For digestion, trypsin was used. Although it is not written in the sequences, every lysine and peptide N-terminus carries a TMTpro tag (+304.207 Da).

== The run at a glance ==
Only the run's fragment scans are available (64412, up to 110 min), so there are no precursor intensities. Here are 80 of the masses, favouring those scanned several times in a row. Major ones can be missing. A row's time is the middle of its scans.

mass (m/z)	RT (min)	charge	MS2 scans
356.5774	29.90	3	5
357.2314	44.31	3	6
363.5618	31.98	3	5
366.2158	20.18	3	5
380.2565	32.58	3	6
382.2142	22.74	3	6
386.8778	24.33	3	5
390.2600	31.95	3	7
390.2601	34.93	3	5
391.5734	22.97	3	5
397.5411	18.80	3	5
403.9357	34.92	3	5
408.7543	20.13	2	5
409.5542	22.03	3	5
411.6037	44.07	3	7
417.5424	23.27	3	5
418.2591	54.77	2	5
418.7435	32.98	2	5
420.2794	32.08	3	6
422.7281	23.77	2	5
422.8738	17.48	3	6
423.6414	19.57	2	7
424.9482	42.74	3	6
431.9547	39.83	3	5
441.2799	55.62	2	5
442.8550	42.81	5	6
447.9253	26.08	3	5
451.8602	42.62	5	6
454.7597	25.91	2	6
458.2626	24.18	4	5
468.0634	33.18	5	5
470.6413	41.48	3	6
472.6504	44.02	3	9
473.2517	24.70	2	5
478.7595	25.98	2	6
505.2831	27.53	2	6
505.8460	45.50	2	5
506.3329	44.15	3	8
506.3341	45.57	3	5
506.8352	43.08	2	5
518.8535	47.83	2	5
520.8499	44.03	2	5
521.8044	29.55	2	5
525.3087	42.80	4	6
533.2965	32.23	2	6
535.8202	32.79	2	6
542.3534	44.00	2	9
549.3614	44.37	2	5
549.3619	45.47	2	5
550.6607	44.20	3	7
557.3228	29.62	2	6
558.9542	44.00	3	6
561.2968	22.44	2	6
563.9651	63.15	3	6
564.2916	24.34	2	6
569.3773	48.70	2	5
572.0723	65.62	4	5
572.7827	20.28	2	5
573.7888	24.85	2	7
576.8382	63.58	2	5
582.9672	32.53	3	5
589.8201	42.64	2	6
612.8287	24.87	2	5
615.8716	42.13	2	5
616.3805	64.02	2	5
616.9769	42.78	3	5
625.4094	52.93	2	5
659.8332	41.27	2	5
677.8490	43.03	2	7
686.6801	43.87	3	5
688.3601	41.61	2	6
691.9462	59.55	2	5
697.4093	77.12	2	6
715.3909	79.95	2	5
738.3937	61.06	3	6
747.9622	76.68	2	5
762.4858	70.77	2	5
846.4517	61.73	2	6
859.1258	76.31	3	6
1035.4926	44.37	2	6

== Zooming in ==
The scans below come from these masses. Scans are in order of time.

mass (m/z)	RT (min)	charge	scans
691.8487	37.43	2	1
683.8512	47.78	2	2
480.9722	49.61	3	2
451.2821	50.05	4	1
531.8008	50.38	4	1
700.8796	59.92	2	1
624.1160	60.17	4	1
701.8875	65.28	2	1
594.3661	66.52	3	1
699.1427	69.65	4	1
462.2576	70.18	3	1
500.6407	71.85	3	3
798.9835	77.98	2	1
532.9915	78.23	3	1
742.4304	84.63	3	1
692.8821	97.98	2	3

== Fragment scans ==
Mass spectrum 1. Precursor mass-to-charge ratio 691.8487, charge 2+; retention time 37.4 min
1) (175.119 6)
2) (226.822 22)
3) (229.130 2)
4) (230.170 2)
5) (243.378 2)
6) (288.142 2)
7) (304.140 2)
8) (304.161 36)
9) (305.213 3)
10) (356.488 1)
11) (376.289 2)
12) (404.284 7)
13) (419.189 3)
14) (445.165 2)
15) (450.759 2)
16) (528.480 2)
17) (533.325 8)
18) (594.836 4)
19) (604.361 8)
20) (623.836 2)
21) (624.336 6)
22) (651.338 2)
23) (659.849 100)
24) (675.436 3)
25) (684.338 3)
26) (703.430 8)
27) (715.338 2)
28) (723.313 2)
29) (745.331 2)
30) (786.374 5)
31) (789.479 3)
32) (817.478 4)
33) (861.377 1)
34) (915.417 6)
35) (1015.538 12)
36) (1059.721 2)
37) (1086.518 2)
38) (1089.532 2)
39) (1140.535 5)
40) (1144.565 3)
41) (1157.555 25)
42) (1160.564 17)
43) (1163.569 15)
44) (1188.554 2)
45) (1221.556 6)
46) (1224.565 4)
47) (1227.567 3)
Peak identities: y1 175.12; y2 304.16; y3 419.19; b1 404.28; b2 533.33; b3 604.36; b4 703.43; b5 817.48; y6-CH4SO 715.34; y7-CH4SO 786.37; y8-CH4SO 915.42; b7-CH4SO 1015.54; a1 376.29; a4 675.44; a5 789.48; parent-CH4SO^2 659.85; intact tag 305.21
Best candidate: VEAVNM[Oxidation]DER [99%]

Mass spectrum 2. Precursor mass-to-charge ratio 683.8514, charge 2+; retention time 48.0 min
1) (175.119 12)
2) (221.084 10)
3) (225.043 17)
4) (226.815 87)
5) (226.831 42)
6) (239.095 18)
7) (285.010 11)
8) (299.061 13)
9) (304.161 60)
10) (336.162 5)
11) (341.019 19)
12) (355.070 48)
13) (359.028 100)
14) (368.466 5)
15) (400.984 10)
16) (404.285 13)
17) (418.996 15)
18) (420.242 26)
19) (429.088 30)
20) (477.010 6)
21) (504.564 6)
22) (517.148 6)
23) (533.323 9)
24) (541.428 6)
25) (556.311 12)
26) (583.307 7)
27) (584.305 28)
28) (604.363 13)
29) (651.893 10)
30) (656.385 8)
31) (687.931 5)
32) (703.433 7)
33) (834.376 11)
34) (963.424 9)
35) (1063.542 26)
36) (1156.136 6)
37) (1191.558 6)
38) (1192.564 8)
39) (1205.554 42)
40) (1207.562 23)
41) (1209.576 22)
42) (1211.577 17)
Relative to scan 1, this peptide measures about 15.99 Da lighter. Recurring here: that scan's b1, b2, b3, b4, y1 and y2.
Peak identities: y1 175.12; y2 304.16; y7 834.38; y8 963.42; b1 404.29; b2 533.32; b3 604.36; b4 703.43; b7 1063.54
Best candidate: VEAVNMDER [99%]

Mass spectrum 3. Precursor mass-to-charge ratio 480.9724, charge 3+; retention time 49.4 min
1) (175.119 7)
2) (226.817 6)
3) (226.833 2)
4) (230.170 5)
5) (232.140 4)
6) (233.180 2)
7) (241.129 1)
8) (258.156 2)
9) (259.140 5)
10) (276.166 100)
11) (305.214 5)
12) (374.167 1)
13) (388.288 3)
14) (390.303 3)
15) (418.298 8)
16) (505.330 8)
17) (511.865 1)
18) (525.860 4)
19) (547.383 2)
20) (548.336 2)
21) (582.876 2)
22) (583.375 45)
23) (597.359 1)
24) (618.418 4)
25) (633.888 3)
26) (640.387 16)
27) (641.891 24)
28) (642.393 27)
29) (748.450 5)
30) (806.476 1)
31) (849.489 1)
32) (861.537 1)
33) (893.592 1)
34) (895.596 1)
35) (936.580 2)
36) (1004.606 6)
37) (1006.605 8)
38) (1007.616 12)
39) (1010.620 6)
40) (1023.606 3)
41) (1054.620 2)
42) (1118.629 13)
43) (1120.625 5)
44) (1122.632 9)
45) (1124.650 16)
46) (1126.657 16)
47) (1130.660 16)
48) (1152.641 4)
Peak identities: y1 175.12; y2 276.17; y5 936.58; y6 1023.61; b1 418.30; b2 505.33; b3 618.42; b4^2 525.86; b5^2 583.38; y2-H2O 258.16; y2-NH3 259.14; y3-NH3 374.17; y4-NH3 806.48; a1 390.30; int KD 548.34; int SIKD 748.45; intact tag 305.21
Best candidate: ISIKDTR [99%]

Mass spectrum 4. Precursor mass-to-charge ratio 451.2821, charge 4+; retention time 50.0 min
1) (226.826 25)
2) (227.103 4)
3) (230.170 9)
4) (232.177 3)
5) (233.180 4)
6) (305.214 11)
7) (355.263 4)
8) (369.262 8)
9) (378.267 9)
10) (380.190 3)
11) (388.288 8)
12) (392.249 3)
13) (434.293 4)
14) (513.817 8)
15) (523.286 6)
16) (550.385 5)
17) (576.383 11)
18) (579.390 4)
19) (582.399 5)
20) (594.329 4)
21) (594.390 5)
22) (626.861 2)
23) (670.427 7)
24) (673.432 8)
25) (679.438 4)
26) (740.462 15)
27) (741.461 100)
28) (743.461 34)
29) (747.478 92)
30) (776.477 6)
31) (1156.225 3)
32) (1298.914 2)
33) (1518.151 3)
Peak identities: y2 550.39; y3 679.44; y4 776.48; b1 392.25; b2 523.29; b3 594.33; b4^2 513.82; b6^2 626.86; y1-NH3 434.29; intact tag 305.21
Best candidate: SMAKPEVK [90%]

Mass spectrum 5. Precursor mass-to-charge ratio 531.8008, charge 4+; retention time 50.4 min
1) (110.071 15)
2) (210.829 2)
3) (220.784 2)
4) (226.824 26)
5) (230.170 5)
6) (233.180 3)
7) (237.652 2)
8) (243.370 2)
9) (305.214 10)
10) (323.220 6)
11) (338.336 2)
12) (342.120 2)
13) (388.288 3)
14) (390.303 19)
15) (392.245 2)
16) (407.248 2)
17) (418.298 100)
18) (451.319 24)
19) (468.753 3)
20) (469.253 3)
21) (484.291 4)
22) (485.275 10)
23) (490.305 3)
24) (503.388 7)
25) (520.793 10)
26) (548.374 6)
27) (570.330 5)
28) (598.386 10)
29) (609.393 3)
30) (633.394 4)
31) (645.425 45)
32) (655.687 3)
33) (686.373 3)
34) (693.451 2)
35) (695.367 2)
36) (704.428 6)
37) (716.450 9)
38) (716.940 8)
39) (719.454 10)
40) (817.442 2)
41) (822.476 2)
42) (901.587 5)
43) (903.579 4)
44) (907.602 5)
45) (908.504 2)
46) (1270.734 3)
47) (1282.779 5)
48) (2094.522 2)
Peak identities: y1 451.32; y2 598.39; y4 822.48; b1 392.25; b3 633.39; b4 704.43; b6^2 485.28; b7^2 520.79; b8^2 570.33; b10^2 695.37; b10-H2O^2 686.37; Imm-H 110.07; intact tag 305.21
Best candidate: SLQAHQAVYSHFK [99%]

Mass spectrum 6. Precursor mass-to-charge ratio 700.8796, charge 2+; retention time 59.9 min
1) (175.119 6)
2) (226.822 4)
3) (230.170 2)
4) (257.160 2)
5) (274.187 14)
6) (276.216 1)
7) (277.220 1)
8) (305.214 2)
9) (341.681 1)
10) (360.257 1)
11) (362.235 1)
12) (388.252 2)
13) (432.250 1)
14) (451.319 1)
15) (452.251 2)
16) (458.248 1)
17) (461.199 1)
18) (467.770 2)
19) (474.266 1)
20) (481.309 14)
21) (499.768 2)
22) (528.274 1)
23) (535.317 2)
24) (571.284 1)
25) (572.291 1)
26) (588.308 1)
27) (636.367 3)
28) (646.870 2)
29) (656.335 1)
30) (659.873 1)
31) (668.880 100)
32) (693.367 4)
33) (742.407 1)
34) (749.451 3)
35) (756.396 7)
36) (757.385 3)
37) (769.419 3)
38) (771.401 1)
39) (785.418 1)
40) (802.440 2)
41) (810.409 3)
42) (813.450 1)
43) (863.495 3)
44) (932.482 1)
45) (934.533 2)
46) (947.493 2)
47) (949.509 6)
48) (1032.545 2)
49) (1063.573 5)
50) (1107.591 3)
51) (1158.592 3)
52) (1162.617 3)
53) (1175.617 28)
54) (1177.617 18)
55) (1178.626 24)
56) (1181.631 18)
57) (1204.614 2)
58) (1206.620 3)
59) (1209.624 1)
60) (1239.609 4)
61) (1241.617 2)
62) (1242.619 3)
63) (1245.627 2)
Peak identities: y1 175.12; y2 274.19; y4 474.27; y5 588.31; y7 802.44; y8 949.51; b1 452.25; b4 813.45; y2-NH3 257.16; y5-NH3 571.28; y7-NH3 785.42; y8-NH3 932.48; b2-CH4SO 535.32; b3-CH4SO 636.37; b4-CH4SO 749.45; b5-CH4SO 863.50; b6-CH4SO 934.53; b7-CH4SO 1063.57; parent-CH4SO^2 668.88; intact tag 305.21
Best candidate: M[Oxidation]FTINAEVR [90%]

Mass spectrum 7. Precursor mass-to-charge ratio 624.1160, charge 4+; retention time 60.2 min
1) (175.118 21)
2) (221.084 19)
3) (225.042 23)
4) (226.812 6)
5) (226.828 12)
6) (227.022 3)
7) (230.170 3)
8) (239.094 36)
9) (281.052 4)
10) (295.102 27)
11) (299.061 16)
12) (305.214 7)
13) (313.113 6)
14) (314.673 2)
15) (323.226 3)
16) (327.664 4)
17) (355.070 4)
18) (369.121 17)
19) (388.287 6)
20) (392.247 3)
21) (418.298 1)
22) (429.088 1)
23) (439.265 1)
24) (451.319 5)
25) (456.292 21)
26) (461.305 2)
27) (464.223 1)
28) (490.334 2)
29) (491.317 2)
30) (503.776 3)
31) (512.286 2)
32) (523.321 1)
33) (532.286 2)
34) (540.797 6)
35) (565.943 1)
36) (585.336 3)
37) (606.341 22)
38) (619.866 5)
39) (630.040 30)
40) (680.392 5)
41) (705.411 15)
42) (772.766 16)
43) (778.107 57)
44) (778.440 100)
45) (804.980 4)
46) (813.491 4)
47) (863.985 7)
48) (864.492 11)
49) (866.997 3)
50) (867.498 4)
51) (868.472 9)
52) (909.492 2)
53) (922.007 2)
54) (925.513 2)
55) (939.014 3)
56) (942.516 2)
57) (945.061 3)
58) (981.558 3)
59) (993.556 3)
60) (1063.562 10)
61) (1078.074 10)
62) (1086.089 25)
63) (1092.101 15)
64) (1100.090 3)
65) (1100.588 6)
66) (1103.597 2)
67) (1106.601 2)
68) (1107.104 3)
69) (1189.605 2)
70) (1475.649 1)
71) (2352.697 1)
Peak identities: y1 175.12; y4 456.29; y5 585.34; y10^2 512.29; y11^2 540.80; y13^2 813.49; y15^3 630.04; b1 392.25; b2 491.32; b3 606.34; b4 705.41; b5 868.47; b6 981.56; y4-NH3 439.27; y9-NH3 909.49; y10-NH3^2 503.78; y11-NH3 1063.56; y11-NH3^2 532.29; y13-NH3^2 804.98; y16-NH3^2 993.56; parent-NH3^4 619.87; intact tag 305.21
Best candidate: SVDVYLKGPGAGREPAIR [99%]

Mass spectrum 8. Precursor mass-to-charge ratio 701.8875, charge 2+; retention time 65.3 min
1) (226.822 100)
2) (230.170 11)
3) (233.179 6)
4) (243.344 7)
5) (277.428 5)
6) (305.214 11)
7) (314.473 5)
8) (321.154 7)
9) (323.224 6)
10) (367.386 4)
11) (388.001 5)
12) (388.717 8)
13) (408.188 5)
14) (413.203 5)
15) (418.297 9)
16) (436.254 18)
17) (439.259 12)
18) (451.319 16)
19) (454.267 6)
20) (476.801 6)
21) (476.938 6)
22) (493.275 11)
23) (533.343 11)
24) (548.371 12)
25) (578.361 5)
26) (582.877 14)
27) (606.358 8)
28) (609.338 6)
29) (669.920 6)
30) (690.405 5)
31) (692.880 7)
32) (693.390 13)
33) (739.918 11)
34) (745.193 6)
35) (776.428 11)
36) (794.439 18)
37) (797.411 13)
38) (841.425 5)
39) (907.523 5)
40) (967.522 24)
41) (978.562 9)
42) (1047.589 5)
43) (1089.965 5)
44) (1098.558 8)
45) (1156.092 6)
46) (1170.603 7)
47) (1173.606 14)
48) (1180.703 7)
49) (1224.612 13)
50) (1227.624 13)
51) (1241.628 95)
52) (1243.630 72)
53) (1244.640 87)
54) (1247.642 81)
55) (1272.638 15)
Peak identities: y5 609.34; y7 797.41; y9 967.52; b1 436.25; b2 493.28; b3 606.36; b4 693.39; b5 794.44; b6 907.52; b7 978.56; y2-NH3 321.15; y3-NH3 408.19; b5-H2O 776.43; b8-H2O 1047.59; a3 578.36; parent-H2O^2 692.88; intact tag 305.21
Best candidate: MGISTIASYR [99%]

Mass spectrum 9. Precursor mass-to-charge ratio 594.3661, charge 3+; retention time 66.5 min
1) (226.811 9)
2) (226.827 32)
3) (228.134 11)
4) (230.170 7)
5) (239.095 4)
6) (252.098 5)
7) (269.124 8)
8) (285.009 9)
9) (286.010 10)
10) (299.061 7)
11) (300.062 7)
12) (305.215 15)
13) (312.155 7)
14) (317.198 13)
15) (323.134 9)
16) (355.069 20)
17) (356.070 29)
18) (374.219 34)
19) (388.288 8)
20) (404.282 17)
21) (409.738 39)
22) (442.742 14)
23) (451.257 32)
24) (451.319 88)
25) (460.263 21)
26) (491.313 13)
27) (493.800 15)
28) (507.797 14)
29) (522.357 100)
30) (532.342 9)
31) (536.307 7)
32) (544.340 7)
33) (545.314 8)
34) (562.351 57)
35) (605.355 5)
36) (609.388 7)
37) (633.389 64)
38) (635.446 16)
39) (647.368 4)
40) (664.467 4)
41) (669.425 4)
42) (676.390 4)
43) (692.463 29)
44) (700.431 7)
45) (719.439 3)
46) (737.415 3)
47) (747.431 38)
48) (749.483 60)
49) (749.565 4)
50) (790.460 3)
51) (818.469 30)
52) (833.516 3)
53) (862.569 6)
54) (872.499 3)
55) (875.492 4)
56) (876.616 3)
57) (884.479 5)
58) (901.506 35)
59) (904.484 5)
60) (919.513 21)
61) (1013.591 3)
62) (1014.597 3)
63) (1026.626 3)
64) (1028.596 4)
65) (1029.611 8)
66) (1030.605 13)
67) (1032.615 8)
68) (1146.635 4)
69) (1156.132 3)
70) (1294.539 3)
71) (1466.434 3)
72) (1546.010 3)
Peak identities: y1 451.32; y2 522.36; y3 635.45; y4 692.46; y5 749.48; y6 862.57; b1 404.28; b2 491.31; b3 562.35; b4 633.39; b5 747.43; b6 818.47; b7 919.51; b10 1146.64; b3-H2O 544.34; b7-H2O 901.51; b8-H2O 1014.60; a5 719.44; int LGG 228.13; intact tag 305.22
Best candidate: VSAANATLGGLAK [99%]

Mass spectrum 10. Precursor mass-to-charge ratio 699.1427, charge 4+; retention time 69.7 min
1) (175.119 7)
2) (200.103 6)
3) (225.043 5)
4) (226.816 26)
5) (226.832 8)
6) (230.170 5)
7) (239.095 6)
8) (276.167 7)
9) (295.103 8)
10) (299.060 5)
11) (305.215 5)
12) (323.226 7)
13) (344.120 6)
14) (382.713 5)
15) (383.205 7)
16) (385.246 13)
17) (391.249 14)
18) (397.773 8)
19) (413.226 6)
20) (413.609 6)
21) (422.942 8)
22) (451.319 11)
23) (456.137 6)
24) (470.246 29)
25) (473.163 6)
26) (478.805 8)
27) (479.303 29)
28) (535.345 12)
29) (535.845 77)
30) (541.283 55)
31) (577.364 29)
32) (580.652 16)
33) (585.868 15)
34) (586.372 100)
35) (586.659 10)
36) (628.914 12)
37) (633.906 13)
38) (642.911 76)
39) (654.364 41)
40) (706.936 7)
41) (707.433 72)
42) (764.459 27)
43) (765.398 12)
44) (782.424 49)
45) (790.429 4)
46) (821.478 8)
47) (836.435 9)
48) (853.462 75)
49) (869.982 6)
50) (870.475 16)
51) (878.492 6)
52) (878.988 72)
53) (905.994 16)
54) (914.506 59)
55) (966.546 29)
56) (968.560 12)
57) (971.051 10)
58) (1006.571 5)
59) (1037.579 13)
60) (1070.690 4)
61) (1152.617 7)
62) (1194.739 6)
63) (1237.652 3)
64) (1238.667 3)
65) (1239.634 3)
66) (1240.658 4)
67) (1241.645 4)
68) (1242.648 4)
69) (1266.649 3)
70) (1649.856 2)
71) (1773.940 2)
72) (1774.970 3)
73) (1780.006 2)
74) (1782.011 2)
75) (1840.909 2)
Peak identities: y1 175.12; y2 276.17; y3 413.23; y4 470.25; y5 541.28; y6 654.36; y7 782.42; y8 853.46; y9 966.55; y10 1037.58; y11 1152.62; y12 1266.65; b2^2 397.77; b3^2 479.30; b4 1070.69; b4^2 535.85; b5^2 586.37; b6^2 642.91; b7^2 707.43; b8^2 764.46; b9^2 821.48; b10^2 878.99; b11^2 914.51; b12^2 971.05; b13^2 1006.57; y7-NH3 765.40; y7-H2O^2 382.71; y7-NH3^2 383.21; y8-NH3 836.44; b5-H2O^2 577.36; b6-H2O^2 633.91; b10-H2O^2 869.98; b10-NH3^2 870.48; b11-NH3^2 905.99; int AQ 200.10; int NND 344.12; int ENND 473.16; intact tag 305.22
Best candidate: GKYITIENNDALAQLAGHTR [99%]

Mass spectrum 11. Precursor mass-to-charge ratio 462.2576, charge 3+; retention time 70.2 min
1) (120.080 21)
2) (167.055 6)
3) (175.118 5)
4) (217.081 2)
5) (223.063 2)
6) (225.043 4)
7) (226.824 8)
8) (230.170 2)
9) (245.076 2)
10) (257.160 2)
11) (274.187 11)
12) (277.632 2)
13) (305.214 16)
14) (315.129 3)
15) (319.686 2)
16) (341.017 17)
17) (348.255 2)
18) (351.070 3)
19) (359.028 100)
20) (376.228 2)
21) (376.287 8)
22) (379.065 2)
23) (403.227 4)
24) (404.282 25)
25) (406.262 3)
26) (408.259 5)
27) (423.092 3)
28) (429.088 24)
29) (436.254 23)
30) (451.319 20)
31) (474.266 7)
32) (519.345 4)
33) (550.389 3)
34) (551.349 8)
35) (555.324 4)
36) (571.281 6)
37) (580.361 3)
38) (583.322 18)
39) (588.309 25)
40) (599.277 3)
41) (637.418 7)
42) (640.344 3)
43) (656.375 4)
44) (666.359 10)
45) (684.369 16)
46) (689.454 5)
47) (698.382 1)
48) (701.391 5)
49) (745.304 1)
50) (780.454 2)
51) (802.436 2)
Against scan 6, this peptide measures about 15.99 Da lighter. Recurring here: scan 6's y1, y2, y4, y5 and y7. Moved by the same mass: that scan's b1 to 436.25.
Peak identities: y1 175.12; y2 274.19; y3 403.23; y4 474.27; y5 588.31; y6 701.39; y7 802.44; b1 436.25; b2 583.32; b3 684.37; y2-NH3 257.16; y5-NH3 571.28; b3-H2O 666.36; a1 408.26; a2 555.32; a3 656.38; int NAE 315.13; Imm-F 120.08; intact tag 305.21
Best candidate: MFTINAEVR [99%]

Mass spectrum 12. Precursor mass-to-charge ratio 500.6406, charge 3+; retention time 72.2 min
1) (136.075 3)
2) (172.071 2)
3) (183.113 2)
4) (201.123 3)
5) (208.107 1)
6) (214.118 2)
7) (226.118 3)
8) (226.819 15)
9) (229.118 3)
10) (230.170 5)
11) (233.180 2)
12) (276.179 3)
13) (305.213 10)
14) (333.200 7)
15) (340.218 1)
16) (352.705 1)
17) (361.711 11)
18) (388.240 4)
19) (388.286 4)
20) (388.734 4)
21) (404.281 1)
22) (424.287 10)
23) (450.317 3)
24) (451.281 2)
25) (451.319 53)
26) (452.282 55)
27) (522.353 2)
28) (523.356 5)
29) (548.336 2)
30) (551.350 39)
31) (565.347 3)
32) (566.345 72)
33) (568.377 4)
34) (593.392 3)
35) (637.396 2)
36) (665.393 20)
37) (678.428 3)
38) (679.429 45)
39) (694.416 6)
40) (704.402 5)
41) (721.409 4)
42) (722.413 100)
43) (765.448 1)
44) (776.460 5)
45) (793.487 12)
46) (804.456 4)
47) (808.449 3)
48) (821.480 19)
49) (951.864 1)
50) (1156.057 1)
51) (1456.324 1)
Peak identities: y1 451.32; y2 566.35; y3 679.43; y3^2 340.22; b1 452.28; b2 551.35; b3 665.39; b4 722.41; b5 821.48; y2-H2O 548.34; b4-H2O 704.40; b5-NH3 804.46; a1 424.29; a2 523.36; a3 637.40; a4 694.42; a5 793.49; int NG 172.07; int LD-CO 201.12; int VN 214.12; int LD 229.12; intact tag 305.21
Best candidate: FVNGVLDK [99%]

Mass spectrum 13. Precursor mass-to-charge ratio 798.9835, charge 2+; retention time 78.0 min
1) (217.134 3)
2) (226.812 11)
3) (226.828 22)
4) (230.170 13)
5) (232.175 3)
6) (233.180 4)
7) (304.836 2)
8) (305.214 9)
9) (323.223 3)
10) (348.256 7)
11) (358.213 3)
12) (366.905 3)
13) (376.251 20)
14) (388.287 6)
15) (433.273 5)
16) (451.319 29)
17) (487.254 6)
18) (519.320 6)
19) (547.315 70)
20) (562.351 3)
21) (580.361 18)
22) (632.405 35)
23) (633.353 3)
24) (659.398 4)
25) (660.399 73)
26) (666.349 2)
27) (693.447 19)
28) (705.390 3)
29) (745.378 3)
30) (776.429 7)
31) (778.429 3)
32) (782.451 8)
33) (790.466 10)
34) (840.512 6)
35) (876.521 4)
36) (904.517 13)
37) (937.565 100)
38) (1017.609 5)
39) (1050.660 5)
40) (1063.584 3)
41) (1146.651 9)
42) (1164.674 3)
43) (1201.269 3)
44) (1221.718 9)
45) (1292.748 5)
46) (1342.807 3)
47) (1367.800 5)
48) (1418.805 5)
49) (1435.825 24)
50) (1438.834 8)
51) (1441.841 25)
Peak identities: y1 451.32; y2 580.36; y3 693.45; y4 840.51; y5 937.57; y6 1050.66; y8 1221.72; b1 376.25; b2 433.27; b3 547.32; b4 660.40; b6 904.52; b7 1017.61; b8 1146.65; y2-H2O 562.35; a1 348.26; a3 519.32; a4 632.41; a6 876.52; parent-NH3^2 790.47; int IPF 358.21; int PFLE 487.25; intact tag 305.21
Best candidate: AGNIPFLEK [99%]

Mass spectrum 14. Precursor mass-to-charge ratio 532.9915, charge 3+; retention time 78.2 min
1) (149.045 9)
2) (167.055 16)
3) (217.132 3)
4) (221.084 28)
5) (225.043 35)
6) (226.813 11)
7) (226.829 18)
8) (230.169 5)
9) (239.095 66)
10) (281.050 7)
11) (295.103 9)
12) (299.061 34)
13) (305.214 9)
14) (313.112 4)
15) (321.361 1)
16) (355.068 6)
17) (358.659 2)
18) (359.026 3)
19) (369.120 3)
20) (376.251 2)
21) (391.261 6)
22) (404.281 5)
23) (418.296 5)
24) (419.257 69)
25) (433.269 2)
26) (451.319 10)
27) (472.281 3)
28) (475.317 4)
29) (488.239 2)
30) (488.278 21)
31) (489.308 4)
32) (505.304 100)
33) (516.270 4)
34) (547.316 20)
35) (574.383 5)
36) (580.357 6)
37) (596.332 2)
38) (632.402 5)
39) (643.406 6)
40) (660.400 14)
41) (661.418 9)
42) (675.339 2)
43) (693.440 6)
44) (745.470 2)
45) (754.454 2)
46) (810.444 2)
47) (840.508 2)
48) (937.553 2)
Same neutral mass as scan 13, at another charge and at about the same time. The peaks in common include scan 13's b2, b3, b4, y1, y2, y3, y4 and y5.
Peak identities: y1 451.32; y2 580.36; y3 693.44; y4 840.51; y5 937.55; b1 376.25; b2 433.27; b3 547.32; b4 660.40; a4 632.40; intact tag 305.21
Best candidate: AGNIPFLEK [90%]

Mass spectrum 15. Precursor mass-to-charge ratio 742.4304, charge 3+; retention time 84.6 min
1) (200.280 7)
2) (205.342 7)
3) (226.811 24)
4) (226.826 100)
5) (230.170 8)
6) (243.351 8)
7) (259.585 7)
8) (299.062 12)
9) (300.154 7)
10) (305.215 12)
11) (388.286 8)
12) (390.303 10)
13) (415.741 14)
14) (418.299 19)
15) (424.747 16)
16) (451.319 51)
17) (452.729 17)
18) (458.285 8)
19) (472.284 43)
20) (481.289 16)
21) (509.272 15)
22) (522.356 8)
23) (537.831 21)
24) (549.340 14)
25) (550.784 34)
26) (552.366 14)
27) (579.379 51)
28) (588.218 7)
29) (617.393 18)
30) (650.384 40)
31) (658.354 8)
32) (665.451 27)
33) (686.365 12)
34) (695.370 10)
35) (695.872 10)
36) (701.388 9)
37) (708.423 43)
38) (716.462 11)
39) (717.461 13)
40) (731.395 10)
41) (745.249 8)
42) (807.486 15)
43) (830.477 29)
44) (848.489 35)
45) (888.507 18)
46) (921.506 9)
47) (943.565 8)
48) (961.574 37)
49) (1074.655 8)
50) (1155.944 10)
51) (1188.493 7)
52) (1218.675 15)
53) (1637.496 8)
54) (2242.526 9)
Peak identities: y1 451.32; y2 522.36; y3 579.38; y4 708.42; y5 807.49; b1 418.30; b2 549.34; b3 650.38; b5 848.49; b6 961.57; b7 1074.66; b5-H2O 830.48; b6-H2O 943.57; a1 390.30; int TPT 300.15; intact tag 305.22
Best candidate: LMTPTILADSAVEGAK [99%]

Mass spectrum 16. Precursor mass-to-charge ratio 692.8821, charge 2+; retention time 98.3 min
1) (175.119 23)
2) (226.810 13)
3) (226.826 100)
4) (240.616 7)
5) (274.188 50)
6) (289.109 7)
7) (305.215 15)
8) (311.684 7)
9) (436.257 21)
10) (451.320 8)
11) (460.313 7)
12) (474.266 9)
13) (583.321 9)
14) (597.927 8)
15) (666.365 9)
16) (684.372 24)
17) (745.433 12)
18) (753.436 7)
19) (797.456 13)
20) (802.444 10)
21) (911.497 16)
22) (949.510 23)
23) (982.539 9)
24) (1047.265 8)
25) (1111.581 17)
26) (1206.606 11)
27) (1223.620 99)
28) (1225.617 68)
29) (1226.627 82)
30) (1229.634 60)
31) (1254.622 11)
The same neutral mass as scan 11, in a different charge state, but 28 min later. The peaks in common include scan 11's b1, b2, b3, y1, y2, y4 and y7.
Peak identities: y1 175.12; y2 274.19; y4 474.27; y7 802.44; y8 949.51; b1 436.26; b2 583.32; b3 684.37; b4 797.46; b5 911.50; b6 982.54; b7 1111.58; b3-H2O 666.37; intact tag 305.22
Best candidate: MFTINAEVR [99%]

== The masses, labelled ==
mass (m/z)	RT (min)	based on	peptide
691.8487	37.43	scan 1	VEAVNM[Oxidation]DER
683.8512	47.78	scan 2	VEAVNMDER
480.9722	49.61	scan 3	ISIKDTR
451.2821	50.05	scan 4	SMAKPEVK
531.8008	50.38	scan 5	SLQAHQAVYSHFK
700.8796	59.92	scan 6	M[Oxidation]FTINAEVR
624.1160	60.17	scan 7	SVDVYLKGPGAGREPAIR
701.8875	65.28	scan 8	MGISTIASYR
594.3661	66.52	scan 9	VSAANATLGGLAK
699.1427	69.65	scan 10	GKYITIENNDALAQLAGHTR
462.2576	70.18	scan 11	MFTINAEVR
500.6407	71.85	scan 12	FVNGVLDK
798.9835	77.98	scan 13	AGNIPFLEK
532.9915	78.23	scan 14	AGNIPFLEK
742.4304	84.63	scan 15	LMTPTILADSAVEGAK
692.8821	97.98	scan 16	MFTINAEVR